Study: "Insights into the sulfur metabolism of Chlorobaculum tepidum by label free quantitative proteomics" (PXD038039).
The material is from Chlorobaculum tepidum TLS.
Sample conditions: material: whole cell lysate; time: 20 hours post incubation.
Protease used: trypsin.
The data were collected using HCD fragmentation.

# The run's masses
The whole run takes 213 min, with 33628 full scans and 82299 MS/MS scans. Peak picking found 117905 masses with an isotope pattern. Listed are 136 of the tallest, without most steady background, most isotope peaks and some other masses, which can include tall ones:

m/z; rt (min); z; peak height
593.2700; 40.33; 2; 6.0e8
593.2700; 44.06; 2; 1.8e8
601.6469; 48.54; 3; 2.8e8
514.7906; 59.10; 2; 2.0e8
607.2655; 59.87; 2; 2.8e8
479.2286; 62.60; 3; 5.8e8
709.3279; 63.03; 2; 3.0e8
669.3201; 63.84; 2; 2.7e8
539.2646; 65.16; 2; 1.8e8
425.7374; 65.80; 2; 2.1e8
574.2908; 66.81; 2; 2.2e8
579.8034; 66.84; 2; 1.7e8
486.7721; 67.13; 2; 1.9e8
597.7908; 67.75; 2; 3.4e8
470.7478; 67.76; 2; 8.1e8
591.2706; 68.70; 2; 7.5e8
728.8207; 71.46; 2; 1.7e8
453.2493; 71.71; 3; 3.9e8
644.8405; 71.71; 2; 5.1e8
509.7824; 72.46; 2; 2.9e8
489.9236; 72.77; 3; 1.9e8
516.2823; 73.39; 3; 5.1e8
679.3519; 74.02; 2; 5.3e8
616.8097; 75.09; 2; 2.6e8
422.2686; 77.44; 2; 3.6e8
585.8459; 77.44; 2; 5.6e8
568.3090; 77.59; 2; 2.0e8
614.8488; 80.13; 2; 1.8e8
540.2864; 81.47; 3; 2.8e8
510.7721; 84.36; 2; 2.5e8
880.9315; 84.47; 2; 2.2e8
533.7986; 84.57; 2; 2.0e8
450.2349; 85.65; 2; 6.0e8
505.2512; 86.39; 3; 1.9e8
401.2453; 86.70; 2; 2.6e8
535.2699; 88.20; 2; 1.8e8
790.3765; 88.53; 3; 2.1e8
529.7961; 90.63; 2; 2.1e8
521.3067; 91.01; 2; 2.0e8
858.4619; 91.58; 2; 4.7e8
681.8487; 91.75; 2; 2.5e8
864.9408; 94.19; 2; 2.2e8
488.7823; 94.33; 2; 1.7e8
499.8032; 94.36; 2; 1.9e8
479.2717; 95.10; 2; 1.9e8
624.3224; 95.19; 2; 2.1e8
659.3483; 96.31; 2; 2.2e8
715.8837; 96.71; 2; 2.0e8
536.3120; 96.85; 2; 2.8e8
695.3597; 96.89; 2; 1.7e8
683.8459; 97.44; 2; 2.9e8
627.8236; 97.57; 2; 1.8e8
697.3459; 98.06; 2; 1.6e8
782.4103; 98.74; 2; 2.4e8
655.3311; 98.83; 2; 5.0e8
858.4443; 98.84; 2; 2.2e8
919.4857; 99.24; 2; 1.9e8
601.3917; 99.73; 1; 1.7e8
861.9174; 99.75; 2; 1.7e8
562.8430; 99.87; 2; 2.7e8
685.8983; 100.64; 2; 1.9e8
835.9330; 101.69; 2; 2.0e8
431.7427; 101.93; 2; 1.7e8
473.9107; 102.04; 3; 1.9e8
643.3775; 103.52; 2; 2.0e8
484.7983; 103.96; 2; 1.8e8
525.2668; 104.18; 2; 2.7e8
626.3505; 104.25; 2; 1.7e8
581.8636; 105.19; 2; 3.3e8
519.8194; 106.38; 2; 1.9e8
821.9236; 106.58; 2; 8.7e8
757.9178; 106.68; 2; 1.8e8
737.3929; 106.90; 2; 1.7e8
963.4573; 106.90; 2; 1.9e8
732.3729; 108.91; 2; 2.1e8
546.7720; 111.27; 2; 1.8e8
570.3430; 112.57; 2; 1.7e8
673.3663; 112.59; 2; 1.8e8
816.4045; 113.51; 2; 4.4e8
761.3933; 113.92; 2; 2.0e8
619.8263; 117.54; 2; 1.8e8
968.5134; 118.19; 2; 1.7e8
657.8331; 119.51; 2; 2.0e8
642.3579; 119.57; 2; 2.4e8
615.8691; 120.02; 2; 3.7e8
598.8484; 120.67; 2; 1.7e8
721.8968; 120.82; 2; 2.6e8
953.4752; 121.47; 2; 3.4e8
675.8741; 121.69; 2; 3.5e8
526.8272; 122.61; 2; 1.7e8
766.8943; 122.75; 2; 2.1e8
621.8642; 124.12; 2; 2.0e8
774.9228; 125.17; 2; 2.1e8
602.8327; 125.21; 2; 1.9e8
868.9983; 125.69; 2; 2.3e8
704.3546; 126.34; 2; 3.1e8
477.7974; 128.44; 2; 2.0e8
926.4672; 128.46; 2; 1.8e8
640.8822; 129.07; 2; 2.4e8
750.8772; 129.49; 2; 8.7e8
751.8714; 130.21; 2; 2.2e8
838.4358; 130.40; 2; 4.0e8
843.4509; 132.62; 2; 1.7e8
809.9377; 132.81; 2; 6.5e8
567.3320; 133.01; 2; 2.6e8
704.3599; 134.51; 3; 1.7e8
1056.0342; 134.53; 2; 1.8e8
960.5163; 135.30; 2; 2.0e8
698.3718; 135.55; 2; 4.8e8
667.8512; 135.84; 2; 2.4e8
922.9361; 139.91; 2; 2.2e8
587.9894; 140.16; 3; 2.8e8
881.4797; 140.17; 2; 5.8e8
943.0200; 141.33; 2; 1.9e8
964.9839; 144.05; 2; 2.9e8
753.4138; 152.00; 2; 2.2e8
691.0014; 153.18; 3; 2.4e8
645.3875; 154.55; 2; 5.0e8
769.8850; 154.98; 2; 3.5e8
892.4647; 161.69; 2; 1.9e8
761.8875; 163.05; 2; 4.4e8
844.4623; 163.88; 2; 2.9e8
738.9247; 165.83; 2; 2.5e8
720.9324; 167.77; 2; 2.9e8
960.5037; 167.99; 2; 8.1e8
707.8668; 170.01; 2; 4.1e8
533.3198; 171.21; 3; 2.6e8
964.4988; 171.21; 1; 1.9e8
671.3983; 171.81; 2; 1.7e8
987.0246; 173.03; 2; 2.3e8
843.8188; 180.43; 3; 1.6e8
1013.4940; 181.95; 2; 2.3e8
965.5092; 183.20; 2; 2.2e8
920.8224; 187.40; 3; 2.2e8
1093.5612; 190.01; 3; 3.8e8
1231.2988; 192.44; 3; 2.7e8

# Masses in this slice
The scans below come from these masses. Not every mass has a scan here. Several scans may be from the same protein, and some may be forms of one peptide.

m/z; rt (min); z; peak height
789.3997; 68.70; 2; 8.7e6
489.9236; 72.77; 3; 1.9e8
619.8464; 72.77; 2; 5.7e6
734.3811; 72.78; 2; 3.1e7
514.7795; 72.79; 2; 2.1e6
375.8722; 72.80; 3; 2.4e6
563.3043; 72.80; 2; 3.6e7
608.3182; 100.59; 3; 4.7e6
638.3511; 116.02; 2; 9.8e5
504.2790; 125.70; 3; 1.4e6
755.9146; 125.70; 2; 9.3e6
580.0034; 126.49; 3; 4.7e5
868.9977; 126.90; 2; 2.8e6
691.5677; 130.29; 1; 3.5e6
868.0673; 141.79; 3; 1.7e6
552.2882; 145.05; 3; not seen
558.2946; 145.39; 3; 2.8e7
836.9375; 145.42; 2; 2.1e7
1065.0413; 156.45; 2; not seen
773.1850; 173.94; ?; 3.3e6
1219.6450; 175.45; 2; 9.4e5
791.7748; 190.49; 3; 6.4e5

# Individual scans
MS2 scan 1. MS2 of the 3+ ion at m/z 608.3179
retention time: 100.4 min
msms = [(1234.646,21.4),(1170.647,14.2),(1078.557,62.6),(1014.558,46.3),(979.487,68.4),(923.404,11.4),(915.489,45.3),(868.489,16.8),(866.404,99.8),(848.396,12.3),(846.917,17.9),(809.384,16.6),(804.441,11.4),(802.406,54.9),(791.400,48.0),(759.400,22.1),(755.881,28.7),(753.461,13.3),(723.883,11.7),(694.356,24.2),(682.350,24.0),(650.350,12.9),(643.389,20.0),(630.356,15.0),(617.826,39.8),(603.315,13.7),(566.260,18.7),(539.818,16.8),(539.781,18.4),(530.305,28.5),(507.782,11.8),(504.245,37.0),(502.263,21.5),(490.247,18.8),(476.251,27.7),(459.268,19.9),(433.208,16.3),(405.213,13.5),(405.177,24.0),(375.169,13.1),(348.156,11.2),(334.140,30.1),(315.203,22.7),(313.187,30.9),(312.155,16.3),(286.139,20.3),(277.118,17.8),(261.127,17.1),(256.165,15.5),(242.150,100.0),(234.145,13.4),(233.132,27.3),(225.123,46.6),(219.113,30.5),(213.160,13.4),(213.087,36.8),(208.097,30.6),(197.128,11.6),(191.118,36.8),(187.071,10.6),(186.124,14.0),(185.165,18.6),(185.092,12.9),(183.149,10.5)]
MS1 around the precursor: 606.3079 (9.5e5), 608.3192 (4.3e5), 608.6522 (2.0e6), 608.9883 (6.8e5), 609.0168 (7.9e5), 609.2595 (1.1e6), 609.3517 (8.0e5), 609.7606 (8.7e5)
What each peak is: y2 +SK 234.145; y6 566.260; y7 +K 694.356; y8 +D 809.384; y9 +G 866.404; y10 +I 979.487; y10^2 490.247; y11 +V 1078.557; y11^2 539.781; y13 +GV 1234.646; y13^2 617.826; y14^2 +E 682.350; y15^2 +F 755.881; y16^2 +A 791.400; b2 +LQ 242.150; b3 +A 313.187; b10 1014.558; y6-CH4SO 502.263; y7-CH4SO 630.356; y9-CH4SO 802.406; y9-H2O 848.396; y10-CH4SO 915.489; y11-CH4SO^2 507.782; y13-CH4SO 1170.647; y14-CH4SO^2 650.350; y15-CH4SO^2 723.883; y16-CH4SO^2 759.400; y17-NH3^2 846.917; b2-NH3 225.123; VI-CO internal 185.165; KG internal 186.124; EG internal 187.071; AF-CO internal 191.118; VI internal 213.160; AF internal 219.113; GVV internal 256.165; FE internal 277.118; EGV internal 286.139; FEG internal 334.140; AFE internal 348.156; AFEG internal 405.177; FEGV internal 433.208
Call: LQAFEGVVIGDKGM[Oxidation]GASK (99%)
Source protein: Large ribosomal subunit protein bL19 (rplS, Q8KD91)
Apparently also in the isolation window: M[Oxidation]LNVVGDPIDGKGPVPAK (3+, m/z 608.33): b2 261.127; y3 315.203; b3 375.169; y8 753.461; y9 868.489

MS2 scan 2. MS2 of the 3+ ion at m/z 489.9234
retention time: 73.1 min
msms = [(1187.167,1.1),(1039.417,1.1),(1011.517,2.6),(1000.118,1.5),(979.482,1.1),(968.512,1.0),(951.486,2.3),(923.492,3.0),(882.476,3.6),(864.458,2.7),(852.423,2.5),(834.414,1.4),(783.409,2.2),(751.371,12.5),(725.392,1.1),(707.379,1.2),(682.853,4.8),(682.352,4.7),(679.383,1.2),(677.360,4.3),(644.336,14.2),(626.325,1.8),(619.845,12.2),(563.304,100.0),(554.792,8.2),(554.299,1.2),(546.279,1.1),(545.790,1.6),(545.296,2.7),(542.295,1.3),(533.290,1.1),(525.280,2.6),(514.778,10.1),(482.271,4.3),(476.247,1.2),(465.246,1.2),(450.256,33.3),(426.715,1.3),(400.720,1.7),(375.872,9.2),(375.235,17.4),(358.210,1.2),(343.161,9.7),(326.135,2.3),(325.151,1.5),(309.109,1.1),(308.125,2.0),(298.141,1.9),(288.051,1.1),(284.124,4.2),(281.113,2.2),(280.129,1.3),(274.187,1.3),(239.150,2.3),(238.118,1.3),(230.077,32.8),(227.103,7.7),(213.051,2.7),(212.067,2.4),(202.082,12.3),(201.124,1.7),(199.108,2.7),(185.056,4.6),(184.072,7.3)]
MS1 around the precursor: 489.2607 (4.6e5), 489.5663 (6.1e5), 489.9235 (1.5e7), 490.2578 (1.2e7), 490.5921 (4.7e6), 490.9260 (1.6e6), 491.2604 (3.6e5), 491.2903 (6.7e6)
What each peak is: y2 +VR 274.187; y3 +T 375.235; y6 +PGD 644.336; y7^2 +R 400.720; y8^2 +V 450.256; y9^2 +E 514.778; y10^2 +P 563.304; y10^3 375.872; y11^2 +I 619.845; y12^2 +D 677.360; b2 +ND 230.077; b3 +I 343.161; y3-NH3 358.210; y6-H2O 626.325; y7-NH3 783.409; y8-NH3 882.476; y9-NH3 1011.517; y10-H2O^2 554.299; y10-NH3^2 554.792; b2-H2O 212.067; b2-NH3 213.051; b3-H2O 325.151; b3-NH3 326.135; a2 202.082; PE-CO internal 199.108; TV internal 201.124; PE internal 227.103; PEVR internal 482.271
Call: NDIPEVRPGDTVR (99%)
Source protein: Large ribosomal subunit protein bL19 (rplS, Q8KD91)

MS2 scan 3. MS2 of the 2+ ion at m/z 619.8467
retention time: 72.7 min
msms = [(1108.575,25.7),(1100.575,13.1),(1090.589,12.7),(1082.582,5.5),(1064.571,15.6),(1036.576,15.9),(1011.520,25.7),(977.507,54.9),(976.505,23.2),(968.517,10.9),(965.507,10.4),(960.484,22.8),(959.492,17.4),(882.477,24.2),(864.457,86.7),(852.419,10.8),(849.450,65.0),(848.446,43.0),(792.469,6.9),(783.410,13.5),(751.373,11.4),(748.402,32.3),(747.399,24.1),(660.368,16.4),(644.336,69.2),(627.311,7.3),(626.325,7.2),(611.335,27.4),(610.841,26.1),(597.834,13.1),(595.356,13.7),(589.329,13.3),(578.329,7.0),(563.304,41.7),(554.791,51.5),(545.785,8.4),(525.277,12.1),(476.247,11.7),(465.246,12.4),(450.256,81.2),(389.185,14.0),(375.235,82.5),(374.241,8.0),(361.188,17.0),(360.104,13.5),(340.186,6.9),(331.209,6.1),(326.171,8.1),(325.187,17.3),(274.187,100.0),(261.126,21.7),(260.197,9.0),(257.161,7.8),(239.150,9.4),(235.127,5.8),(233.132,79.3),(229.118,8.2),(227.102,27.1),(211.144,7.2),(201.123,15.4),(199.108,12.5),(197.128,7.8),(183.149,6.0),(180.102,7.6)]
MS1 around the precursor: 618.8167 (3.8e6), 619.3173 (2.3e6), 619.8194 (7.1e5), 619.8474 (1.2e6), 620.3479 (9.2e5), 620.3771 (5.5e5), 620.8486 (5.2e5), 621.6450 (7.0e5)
Against scan 2, this peptide measures about 229.07 Da lighter. The two peak together, so the shorter may have broken off the longer in the ion source. The peaks in common include that scan's y2, y3, y6, y8^2 and y10^2.
What each peak is: y2 +VR 274.187; y3 +T 375.235; y6 +PGD 644.336; y8^2 +VR 450.256; y10^2 +PE 563.304; b2 +IP 211.144; b3 +E 340.186; b5 +VR 595.356; b8 +PGD 864.457; b9 +T 965.507; b10 +V 1064.571; y2-NH3 257.161; y6-H2O 626.325; y6-NH3 627.311; y7-NH3 783.410; y8-NH3 882.477; y9-NH3 1011.520; y10-NH3 1108.575; y10-NH3^2 554.791; b5-NH3 578.329; a2 183.149; a10 1036.576; prec-H2O^2 610.841; prec-NH3^2 611.335; PE-CO internal 199.108; TV internal 201.123; PE internal 227.102; EV internal 229.118; PEV internal 326.171
Call: IPEVRPGDTVR (99%)
Source protein: Large ribosomal subunit protein bL19 (rplS, Q8KD91)

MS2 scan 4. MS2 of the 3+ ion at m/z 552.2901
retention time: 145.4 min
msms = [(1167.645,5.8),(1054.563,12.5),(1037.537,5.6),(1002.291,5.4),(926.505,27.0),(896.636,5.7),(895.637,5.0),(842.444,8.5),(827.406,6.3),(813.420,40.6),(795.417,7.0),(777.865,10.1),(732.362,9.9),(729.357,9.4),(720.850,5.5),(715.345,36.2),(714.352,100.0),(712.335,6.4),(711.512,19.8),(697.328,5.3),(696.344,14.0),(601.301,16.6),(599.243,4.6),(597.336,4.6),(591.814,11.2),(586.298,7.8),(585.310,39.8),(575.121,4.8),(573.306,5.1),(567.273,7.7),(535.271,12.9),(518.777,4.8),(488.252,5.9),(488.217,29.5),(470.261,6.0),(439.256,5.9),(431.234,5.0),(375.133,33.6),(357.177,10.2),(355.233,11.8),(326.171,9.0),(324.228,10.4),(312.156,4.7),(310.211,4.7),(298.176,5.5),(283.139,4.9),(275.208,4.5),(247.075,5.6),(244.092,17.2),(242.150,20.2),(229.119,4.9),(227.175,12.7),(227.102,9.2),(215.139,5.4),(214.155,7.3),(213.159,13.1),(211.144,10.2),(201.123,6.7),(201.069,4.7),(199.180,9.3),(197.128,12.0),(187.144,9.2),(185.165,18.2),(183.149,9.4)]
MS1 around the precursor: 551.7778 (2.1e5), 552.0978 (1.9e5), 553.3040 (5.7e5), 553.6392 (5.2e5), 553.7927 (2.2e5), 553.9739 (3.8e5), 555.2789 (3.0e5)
What each peak is: y3 +QQR 431.234; y5 +AT[Dehydrated] 585.310; y6 +E 714.352; y7 +V 813.420; y8 +L 926.505; y9 +Q 1054.563; y10 +I 1167.645; b2 +MD 247.075; b3 +Q 375.133; b4 +L 488.217; b5 +I 601.301; b6 +Q 729.357; b7 +L 842.444; y6-H2O 696.344; y6-NH3 697.328; y7-H2O 795.417; y9-NH3 1037.537; y9-H2O^2 518.777; b6-NH3 712.335; a5 573.306; LV-CO internal 185.165; LI-CO internal 199.180; VE-CO internal 201.123; LV internal 213.159; QL-CO internal 214.155; LI internal 227.175; VE internal 229.119; QL internal 242.150; DQ internal 244.092; AT[Dehydrated]Q internal 283.139; QLI internal 355.233; DQL internal 357.177; DQLI internal 470.261
Call: MDQLIQLVEAT[Dehydrated]QQR (85%); or other (15%)
Source protein: Large ribosomal subunit protein bL19 (rplS, Q8KD91)

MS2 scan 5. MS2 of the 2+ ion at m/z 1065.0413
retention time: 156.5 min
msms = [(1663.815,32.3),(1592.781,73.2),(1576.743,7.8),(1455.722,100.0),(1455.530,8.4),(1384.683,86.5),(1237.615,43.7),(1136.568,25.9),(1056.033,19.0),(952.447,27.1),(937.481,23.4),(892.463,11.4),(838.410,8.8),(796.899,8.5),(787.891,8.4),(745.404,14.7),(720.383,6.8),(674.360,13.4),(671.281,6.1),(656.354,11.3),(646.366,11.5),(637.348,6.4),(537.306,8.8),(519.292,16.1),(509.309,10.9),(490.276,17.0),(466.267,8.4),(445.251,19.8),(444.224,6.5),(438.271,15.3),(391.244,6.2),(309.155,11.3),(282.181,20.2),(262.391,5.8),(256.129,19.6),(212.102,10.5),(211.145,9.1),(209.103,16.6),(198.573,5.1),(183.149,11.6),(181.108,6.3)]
What each peak is: no ion series assigned
Call: not identified

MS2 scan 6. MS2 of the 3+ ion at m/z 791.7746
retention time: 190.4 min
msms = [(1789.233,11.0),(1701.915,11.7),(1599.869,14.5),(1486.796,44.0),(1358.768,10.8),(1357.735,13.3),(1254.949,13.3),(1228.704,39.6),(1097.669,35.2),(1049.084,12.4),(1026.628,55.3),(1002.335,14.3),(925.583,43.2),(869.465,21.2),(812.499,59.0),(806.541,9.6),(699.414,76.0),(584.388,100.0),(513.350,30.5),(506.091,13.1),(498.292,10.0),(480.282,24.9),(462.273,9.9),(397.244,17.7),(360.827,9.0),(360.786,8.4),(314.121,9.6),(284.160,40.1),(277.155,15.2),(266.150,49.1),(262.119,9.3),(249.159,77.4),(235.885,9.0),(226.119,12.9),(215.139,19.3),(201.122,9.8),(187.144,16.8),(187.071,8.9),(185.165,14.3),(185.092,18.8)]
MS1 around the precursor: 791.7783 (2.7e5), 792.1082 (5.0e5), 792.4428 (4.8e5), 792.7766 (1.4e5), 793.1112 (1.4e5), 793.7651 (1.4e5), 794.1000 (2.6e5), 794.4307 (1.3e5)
What each peak is: y4 513.350; y5 +A 584.388; y6 +D 699.414; y7 +L 812.499; y8 +L 925.583; y9 +T 1026.628; y10 +A 1097.669; y11 +M 1228.704; y13 +EE 1486.796; y14 +I 1599.869; y19^2 1049.084; b2 +YL 277.155; a2 249.159; PS internal 185.092; DA internal 187.071; LT-CO internal 187.144; LT internal 215.139; PSV-H2O internal 266.150; PSV internal 284.160; LPSV internal 397.244; PSVLT internal 498.292
Call: YLPSVLTIEEMATLLDAPLKR (99%)
Source protein: Tyrosine recombinase XerD (xerD, Q8KET0)

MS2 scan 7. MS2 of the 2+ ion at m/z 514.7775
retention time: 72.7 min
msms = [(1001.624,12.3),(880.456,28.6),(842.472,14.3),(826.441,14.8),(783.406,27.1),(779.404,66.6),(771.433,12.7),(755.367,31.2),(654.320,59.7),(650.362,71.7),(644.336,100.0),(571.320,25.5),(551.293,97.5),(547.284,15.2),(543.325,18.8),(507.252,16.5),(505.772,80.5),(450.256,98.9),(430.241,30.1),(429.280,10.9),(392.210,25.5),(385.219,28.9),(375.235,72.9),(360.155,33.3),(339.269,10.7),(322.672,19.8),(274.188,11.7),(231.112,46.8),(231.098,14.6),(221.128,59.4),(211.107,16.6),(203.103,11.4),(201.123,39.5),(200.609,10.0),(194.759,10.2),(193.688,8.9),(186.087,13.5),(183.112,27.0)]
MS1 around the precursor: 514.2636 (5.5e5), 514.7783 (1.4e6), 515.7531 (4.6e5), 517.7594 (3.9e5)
Relative to scan 3, this peptide measures about 210.14 Da lighter. The two peak together, so the shorter may have broken off the longer in the ion source. Recurring here: scan 3's y2, y3, y6 and y8^2. Moved by the same mass: that scan's b5 to 385.219 (b3 here), b8 to 654.320 (b6 here), b9 to 755.367 (b7 here).
What each peak is: y2 +VR 274.188; y3 +T 375.235; y5 +GD 547.284; y6 +P 644.336; y6^2 322.672; y8^2 +VR 450.256; b3 +EVR 385.219; b6 +PGD 654.320; b7 +T 755.367; y7-NH3 783.406; y7-NH3^2 392.210; b2-H2O 211.107; a2 201.123; prec-H2O^2 505.772
Call: EVRPGDTVR (98%)
Source protein: Large ribosomal subunit protein bL19 (rplS, Q8KD91)

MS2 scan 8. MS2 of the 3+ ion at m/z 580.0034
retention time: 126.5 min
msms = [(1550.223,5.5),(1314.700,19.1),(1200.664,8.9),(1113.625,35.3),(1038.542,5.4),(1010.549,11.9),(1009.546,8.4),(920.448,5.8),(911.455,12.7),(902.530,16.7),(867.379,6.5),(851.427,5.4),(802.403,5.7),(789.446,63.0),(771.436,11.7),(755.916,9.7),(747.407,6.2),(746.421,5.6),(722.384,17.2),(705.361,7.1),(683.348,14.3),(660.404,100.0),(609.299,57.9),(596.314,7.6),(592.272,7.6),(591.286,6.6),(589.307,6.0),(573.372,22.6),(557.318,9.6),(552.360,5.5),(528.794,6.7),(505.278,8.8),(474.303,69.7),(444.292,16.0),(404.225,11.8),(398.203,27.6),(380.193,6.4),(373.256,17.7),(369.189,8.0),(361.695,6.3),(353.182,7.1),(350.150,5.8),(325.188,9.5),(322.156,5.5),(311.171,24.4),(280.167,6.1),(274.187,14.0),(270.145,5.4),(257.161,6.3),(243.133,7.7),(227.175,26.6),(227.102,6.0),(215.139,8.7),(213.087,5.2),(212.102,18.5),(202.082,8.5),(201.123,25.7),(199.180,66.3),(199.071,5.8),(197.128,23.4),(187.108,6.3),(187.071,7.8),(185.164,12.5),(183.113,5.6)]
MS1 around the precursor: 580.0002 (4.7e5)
What each peak is: y2 +VR 274.187; y3 +V 373.256; y4 +T 474.303; y5 +V 573.372; y6 +S 660.404; y7 +E 789.446; y8 +I 902.530; y10 +PN 1113.625; y10^2 557.318; y11 +S 1200.664; y12 +N 1314.700; y14^2 +PV 755.916; b2 +II 227.175; y2-NH3 257.161; y7-H2O 771.436; y14-NH3^2 747.407; a2 199.180; VT-H2O internal 183.113; SV internal 187.108; PV internal 197.128; VT internal 201.123; NS internal 202.082; PN internal 212.102; IE-CO internal 215.139; IE internal 243.133; PVN internal 311.171; PNI internal 325.188; PVNS internal 398.203; PVNSPN internal 609.299
Call: IIPVNSPNIESVTVVR via the M+1 peak (99%)
Source protein: Large ribosomal subunit protein bL19 (rplS, Q8KD91)

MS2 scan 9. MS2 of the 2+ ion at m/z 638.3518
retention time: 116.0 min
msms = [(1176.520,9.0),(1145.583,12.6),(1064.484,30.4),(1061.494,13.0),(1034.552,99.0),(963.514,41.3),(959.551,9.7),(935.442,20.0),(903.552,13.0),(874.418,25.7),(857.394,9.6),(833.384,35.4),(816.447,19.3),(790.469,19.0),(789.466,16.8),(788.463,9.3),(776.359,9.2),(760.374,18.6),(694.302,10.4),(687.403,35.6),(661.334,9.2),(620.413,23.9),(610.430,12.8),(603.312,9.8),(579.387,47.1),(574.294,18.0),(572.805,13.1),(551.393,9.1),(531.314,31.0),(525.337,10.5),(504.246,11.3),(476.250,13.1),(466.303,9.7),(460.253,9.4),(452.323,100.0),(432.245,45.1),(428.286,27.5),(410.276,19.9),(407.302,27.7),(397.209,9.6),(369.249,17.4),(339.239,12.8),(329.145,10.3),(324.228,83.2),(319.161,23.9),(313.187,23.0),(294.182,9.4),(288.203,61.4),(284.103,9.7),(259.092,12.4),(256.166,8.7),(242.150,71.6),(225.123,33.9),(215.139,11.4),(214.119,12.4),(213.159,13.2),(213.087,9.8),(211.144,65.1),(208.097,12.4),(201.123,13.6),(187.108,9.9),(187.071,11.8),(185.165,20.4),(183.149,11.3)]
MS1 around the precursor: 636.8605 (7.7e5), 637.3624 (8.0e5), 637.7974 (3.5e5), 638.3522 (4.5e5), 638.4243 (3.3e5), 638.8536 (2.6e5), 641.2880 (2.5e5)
Against scan 1, the neutral mass is about 547.24 Da lighter. Shared peaks include scan 1's b2 and b3. Shifted by that mass: that scan's y9 to 319.161 (y3 here), y10 to 432.245 (y4 here), y11 to 531.314 (y5 here), y13 to 687.403 (y7 here).
What each peak is: y3 +GDK 319.161; y4 +I 432.245; y5 +V 531.314; y7 +GV 687.403; y8 +E 816.447; y9 +F 963.514; y10 +A 1034.552; b2 +LQ 242.150; b3 +A 313.187; b4 +F 460.253; y11-NH3 1145.583; y11-H2O^2 572.805; b2-NH3 225.123; GVV internal 256.166; GVVI internal 369.249
Call: LQAFEGVVIGDK (99%)
Source protein: Large ribosomal subunit protein bL19 (rplS, Q8KD91)

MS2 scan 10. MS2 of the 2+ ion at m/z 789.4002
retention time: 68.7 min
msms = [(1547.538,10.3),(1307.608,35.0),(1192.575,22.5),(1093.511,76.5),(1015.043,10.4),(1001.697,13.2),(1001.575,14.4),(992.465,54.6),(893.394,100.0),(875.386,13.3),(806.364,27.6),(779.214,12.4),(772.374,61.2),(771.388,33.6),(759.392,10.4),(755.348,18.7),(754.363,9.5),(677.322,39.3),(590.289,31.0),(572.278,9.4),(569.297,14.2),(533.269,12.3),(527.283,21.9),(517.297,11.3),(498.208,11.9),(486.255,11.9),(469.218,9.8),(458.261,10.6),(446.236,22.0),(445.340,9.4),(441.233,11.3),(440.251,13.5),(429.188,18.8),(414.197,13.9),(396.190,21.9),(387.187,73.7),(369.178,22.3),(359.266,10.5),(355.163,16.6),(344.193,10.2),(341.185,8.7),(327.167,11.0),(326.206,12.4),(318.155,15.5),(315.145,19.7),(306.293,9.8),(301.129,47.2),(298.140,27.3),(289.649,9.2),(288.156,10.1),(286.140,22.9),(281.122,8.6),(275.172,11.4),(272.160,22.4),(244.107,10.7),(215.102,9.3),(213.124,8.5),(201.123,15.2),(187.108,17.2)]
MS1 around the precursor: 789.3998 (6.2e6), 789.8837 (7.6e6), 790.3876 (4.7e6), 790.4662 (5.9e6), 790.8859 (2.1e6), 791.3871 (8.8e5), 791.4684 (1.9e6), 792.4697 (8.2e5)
What each peak is: no ion series assigned
Call: unassigned
Seems to contain ions of: TGIDVTVSESGSGNGAK (2+, m/z 789.88): b3 272.160; y3 275.172; b4 387.187; y5 446.236; b5 486.255; y6 533.269; y7 590.289; y8 677.322; y9 806.364; y10 893.394; y11 992.465; y12 1093.511; y13 1192.575; y14 1307.608

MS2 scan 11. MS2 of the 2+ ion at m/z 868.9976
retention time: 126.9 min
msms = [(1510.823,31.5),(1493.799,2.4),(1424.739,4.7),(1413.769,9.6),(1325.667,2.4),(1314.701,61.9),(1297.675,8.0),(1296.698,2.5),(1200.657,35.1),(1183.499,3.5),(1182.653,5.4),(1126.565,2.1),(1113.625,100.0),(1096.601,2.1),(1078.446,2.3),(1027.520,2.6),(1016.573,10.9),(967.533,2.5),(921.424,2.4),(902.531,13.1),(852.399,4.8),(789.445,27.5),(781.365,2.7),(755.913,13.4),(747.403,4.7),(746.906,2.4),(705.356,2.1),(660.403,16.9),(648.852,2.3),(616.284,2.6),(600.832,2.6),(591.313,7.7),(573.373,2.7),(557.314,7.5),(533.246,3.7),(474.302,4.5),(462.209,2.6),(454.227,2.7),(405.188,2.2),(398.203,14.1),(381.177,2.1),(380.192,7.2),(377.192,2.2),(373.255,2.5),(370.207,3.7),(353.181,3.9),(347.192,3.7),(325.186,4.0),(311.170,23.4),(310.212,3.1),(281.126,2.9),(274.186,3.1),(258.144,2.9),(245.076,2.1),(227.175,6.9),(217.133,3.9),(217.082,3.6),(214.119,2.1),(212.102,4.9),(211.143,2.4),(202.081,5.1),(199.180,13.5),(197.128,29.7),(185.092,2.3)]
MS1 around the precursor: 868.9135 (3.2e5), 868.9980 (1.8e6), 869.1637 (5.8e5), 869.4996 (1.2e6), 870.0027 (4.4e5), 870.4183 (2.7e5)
What each peak is: y2 +VR 274.186; y3 +V 373.255; y4 +T 474.302; y5 +V 573.373; y6 +S 660.403; y7 +E 789.445; y8 +I 902.531; y9 +N 1016.573; y10 +P 1113.625; y10^2 557.314; y11 +S 1200.657; y11^2 600.832; y12 +N 1314.701; y13 +V 1413.769; y14 +P 1510.823; y14^2 755.913; b2 +II 227.175; y10-NH3 1096.601; y11-H2O 1182.653; y12-H2O 1296.698; y12-NH3 1297.675; y12-H2O^2 648.852; y14-NH3 1493.799; y14-H2O^2 746.906; y14-NH3^2 747.403; a2 199.180; SP internal 185.092; PV internal 197.128; NS internal 202.081; IP internal 211.143; PN internal 212.102; VN internal 214.119; ES internal 217.082; IPV internal 310.212; PVN internal 311.170; PNI internal 325.186; PVNS internal 398.203; PNIE internal 454.227
Call: IIPVNSPNIESVTVVR (99%)
Source protein: Large ribosomal subunit protein bL19 (rplS, Q8KD91)

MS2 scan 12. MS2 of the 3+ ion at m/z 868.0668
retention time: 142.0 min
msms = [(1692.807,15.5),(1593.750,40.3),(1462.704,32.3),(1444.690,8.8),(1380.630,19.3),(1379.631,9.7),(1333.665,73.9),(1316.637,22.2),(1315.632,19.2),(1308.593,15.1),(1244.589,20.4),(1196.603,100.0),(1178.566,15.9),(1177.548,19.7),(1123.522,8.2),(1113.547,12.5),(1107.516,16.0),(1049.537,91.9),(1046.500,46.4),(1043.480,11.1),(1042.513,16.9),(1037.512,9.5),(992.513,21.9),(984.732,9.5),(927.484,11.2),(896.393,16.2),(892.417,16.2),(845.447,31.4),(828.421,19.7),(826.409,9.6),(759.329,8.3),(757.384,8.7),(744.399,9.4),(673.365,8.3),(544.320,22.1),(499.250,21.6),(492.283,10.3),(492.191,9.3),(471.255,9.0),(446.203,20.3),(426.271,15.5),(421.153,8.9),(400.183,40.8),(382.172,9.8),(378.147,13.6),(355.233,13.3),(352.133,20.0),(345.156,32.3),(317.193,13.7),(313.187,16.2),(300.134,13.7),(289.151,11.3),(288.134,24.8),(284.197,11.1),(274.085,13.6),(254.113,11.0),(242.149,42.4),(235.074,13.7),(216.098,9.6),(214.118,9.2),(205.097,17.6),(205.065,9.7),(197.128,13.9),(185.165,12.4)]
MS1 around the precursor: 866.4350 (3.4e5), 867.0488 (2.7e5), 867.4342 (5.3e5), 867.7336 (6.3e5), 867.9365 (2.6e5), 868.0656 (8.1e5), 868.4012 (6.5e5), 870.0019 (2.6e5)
What each peak is: no ion series assigned
Call: no peptide assigned
Seems to contain ions of: FGM[Oxidation]SAPSSQVMEHFGFTAENIAAR (3+, m/z 867.73): b2 205.097; y3 317.193; b3 352.133; y5 544.320; y6 673.365; y7 744.399; y8 845.447; y9 992.513; y10 1049.537; y11 1196.603; y12 1333.665; y13 1462.704; y14 1593.750; y15 1692.807

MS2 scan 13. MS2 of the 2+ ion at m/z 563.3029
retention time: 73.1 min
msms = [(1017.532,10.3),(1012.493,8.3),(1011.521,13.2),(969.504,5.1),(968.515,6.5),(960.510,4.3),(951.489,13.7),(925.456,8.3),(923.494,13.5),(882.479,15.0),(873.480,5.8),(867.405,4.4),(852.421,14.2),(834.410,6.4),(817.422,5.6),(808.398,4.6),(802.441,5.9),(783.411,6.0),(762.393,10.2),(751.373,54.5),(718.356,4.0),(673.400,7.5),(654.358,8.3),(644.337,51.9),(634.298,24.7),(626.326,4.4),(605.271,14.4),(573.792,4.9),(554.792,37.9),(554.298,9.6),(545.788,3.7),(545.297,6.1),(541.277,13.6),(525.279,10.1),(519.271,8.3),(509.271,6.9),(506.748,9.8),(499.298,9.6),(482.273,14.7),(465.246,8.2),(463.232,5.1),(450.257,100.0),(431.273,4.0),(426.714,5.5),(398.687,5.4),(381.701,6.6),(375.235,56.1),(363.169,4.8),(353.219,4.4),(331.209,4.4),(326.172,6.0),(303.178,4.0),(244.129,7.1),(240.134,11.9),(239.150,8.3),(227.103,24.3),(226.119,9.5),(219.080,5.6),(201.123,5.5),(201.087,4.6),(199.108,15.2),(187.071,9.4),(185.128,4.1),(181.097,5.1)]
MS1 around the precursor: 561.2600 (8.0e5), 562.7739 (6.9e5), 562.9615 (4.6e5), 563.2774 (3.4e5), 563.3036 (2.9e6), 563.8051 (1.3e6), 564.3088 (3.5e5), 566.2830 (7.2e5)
Relative to scan 7, the neutral mass is about 97.05 Da heavier. The two peak together, so the shorter may have broken off the longer in the ion source. Recurring here: scan 7's y3, y6 and y8^2. Shifted by that mass: scan 7's b3 to 482.273 (b4 here), b6 to 751.373 (b7 here), b7 to 852.421 (b8 here).
What each peak is: y3 +TVR 375.235; y6 +PGD 644.337; y8^2 +VR 450.257; b2 +PE 227.103; b3 +V 326.172; b4 +R 482.273; b7 +PGD 751.373; b8 +T 852.421; b8^2 426.714; b9 +V 951.489; y6-H2O 626.326; y7-NH3 783.411; y8-NH3 882.479; y9-NH3 1011.521; b4-NH3 465.246; b8-H2O 834.410; a2 199.108; a9 923.494; prec-H2O^2 554.298; prec-NH3^2 554.792; TV internal 201.123
Call: PEVRPGDTVR (99%)
Source protein: Large ribosomal subunit protein bL19 (rplS, Q8KD91)

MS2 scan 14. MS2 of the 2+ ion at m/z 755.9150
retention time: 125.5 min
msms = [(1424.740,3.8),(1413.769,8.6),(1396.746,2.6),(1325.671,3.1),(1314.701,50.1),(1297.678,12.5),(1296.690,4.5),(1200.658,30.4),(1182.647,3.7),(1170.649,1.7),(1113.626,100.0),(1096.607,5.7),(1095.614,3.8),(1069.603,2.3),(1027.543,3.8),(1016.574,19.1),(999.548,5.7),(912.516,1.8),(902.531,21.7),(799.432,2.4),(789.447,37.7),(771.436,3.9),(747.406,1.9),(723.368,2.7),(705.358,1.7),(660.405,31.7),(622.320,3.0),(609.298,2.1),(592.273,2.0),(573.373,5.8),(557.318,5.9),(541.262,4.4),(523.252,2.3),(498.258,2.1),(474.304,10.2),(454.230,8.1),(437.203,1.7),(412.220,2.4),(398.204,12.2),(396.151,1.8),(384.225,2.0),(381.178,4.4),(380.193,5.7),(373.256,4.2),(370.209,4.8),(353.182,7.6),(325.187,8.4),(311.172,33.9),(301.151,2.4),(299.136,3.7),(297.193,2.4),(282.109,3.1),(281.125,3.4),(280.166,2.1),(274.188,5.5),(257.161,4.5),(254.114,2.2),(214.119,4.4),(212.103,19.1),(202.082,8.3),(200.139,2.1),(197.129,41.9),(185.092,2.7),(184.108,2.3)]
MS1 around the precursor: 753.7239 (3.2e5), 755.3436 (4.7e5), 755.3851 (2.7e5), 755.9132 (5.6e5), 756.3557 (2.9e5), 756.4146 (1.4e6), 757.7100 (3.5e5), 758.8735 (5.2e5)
Relative to scan 11, this peptide measures about 226.17 Da lighter. Recurring here: that scan's y7, y8, y9, y10, y10^2, y11, y12 and y13.
What each peak is: y2 +VR 274.188; y3 +V 373.256; y4 +T 474.304; y5 +V 573.373; y6 +S 660.405; y7 +E 789.447; y8 +I 902.531; y9 +N 1016.574; y10 +P 1113.626; y10^2 557.318; y11 +S 1200.658; y12 +N 1314.701; y13 +V 1413.769; b2 +PV 197.129; b3 +N 311.172; b4 +S 398.204; b6 +PN 609.298; y2-NH3 257.161; y7-H2O 771.436; y9-NH3 999.548; y10-H2O 1095.614; y10-NH3 1096.607; y11-H2O 1182.647; y12-H2O 1296.690; y12-NH3 1297.678; y13-NH3 1396.746; b4-H2O 380.193; b4-NH3 381.178; b6-NH3 592.273; b7-NH3 705.358; a4 370.209; prec-NH3^2 747.406; PN-CO internal 184.108; SP internal 185.092; NS internal 202.082; PN internal 212.103; VN internal 214.119; NSP-H2O internal 281.125; NSP internal 299.136; VNS internal 301.151; PNI internal 325.187; SPNI internal 412.220; PNIE internal 454.230; PNIES internal 541.262
Call: PVNSPNIESVTVVR (99%)
Source protein: Large ribosomal subunit protein bL19 (rplS, Q8KD91)

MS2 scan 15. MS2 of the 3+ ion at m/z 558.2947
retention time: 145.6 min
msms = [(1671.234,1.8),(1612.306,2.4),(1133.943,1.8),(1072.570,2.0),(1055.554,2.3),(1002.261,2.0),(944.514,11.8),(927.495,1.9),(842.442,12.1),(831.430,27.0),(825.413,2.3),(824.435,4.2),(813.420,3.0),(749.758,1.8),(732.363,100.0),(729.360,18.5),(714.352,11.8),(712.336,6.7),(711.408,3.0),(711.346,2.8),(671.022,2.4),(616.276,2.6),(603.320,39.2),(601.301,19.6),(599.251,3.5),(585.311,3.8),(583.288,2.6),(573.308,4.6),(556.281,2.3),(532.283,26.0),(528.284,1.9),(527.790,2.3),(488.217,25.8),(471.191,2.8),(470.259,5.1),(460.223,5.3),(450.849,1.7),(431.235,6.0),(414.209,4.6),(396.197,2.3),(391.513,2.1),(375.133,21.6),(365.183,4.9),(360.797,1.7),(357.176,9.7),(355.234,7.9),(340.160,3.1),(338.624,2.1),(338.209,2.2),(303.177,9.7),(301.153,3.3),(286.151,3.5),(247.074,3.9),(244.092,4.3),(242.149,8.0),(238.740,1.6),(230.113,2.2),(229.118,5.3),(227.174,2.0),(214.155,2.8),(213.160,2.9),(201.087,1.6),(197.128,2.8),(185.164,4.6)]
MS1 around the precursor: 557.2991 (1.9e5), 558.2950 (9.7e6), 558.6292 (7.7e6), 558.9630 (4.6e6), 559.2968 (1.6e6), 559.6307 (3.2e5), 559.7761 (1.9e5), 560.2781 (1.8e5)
Compared with scan 4, this peptide measures about 18.01 Da heavier. Shared peaks include that scan's b2, b3, b4, b5, b6, b7 and y3. Moved by the same mass: that scan's y5 to 603.320, y6 to 732.363, y7 to 831.430, y8 to 944.514, y9 to 1072.570.
What each peak is: y2 +QR 303.177; y3 +Q 431.235; y4 +T 532.283; y5 +A 603.320; y6 +E 732.363; y7 +V 831.430; y8 +L 944.514; y9 +Q 1072.570; b2 +MD 247.074; b3 +Q 375.133; b4 +L 488.217; b5 +I 601.301; b6 +Q 729.360; b7 +L 842.442; y2-NH3 286.151; y3-NH3 414.209; y5-H2O 585.311; y6-H2O 714.352; y7-H2O 813.420; y8-NH3 927.495; y9-NH3 1055.554; y9-H2O^2 527.790; b4-NH3 471.191; b5-H2O 583.288; b6-H2O 711.346; b6-NH3 712.336; b7-H2O 824.435; b7-NH3 825.413; a4 460.223; a5 573.308; LV-CO internal 185.164; EA internal 201.087; LV internal 213.160; QL-CO internal 214.155; LI internal 227.174; VE internal 229.118; TQ internal 230.113; QL internal 242.149; DQ internal 244.092; QLI internal 355.234; DQL internal 357.176; DQLI internal 470.259
Call: MDQLIQLVEATQQR (99%)
Source protein: Large ribosomal subunit protein bL19 (rplS, Q8KD91)

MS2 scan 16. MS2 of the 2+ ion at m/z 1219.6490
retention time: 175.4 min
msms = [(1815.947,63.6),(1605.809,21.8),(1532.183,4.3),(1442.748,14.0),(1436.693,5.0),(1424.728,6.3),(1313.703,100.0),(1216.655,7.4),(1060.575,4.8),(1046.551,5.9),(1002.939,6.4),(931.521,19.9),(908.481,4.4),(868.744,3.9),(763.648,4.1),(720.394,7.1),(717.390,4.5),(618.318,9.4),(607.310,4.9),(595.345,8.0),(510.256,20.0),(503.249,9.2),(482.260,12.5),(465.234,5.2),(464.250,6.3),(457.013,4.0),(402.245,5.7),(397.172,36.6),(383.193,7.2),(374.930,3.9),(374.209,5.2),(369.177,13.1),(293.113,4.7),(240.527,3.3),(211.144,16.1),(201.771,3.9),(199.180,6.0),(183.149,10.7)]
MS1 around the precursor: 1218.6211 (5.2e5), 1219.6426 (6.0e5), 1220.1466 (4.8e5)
What each peak is: no ion series assigned
Call: no peptide assigned

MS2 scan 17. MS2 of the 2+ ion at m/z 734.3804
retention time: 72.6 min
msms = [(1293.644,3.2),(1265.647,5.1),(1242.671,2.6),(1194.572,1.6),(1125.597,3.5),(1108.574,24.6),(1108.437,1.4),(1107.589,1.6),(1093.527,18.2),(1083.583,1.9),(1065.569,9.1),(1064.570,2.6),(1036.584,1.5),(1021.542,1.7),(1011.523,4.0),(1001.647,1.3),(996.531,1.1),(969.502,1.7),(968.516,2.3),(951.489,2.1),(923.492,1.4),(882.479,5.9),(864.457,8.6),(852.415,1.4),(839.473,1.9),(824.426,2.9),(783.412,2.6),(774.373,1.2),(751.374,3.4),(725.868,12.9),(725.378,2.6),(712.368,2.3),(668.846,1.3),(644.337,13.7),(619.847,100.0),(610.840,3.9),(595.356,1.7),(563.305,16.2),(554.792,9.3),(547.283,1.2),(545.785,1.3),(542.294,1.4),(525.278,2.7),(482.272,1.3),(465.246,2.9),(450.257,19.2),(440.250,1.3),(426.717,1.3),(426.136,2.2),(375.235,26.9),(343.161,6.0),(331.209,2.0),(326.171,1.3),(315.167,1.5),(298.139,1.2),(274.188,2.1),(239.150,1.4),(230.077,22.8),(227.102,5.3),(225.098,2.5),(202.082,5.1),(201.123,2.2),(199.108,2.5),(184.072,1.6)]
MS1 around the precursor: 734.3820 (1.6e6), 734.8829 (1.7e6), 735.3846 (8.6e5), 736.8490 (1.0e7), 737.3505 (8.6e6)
The same neutral mass as scan 2, in a different charge state. Shared peaks include scan 2's b2, b3, y2, y3, y6, y8^2, y10^2 and y11^2.
What each peak is: y2 +VR 274.188; y3 +T 375.235; y5 +GD 547.283; y6 +P 644.337; y8^2 +VR 450.257; y10 +PE 1125.597; y10^2 563.305; y11^2 +I 619.847; b2 +ND 230.077; b3 +I 343.161; b7 824.426; b10 +PGD 1093.527; b11 +T 1194.572; b12 +V 1293.644; y7-NH3 783.412; y8-NH3 882.479; y9-NH3 1011.523; y10-H2O 1107.589; y10-NH3 1108.574; y10-NH3^2 554.792; y11-H2O^2 610.840; y12-NH3^2 668.846; a2 202.082; a3 315.167; a12 1265.647; prec-H2O^2 725.378; prec-NH3^2 725.868; PE-CO internal 199.108; TV internal 201.123; PE internal 227.102; DIP internal 326.171; PEVR internal 482.272
Call: NDIPEVRPGDTVR (99%)
Source protein: Large ribosomal subunit protein bL19 (rplS, Q8KD91)

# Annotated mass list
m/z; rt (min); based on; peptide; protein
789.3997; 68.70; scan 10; not assigned; -
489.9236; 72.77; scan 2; NDIPEVRPGDTVR; rplS
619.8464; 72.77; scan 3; IPEVRPGDTVR; rplS
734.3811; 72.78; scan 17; NDIPEVRPGDTVR; rplS
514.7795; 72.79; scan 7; EVRPGDTVR; rplS
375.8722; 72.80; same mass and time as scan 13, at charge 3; PEVRPGDTVR; rplS
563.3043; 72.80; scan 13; PEVRPGDTVR; rplS
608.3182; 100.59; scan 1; LQAFEGVVIGDKGM[Oxidation]GASK; rplS
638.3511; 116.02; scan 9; LQAFEGVVIGDK; rplS
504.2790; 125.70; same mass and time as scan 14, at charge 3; PVNSPNIESVTVVR; rplS
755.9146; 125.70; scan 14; PVNSPNIESVTVVR; rplS
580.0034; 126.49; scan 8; IIPVNSPNIESVTVVR via the M+1 peak; rplS
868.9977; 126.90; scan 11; IIPVNSPNIESVTVVR; rplS
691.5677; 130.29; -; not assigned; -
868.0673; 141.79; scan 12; not assigned; -
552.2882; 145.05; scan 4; MDQLIQLVEAT[Dehydrated]QQR; rplS
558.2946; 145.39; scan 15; MDQLIQLVEATQQR; rplS
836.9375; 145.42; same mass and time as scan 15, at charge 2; MDQLIQLVEATQQR; rplS
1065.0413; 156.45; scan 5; not assigned; -
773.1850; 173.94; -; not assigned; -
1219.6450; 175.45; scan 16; not assigned; -
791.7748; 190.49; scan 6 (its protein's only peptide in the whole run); YLPSVLTIEEMATLLDAPLKR; xerD (rests on one peptide)

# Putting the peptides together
- Scans 1, 2, 3, 4, 7, 8, 9, 11, 13, 14, 15 and 17: 9 peptides of Large ribosomal subunit protein bL19 (rplS, Q8KD91). These scans cover residues 1-27, 40-57 and 73-88 of its 121 residues.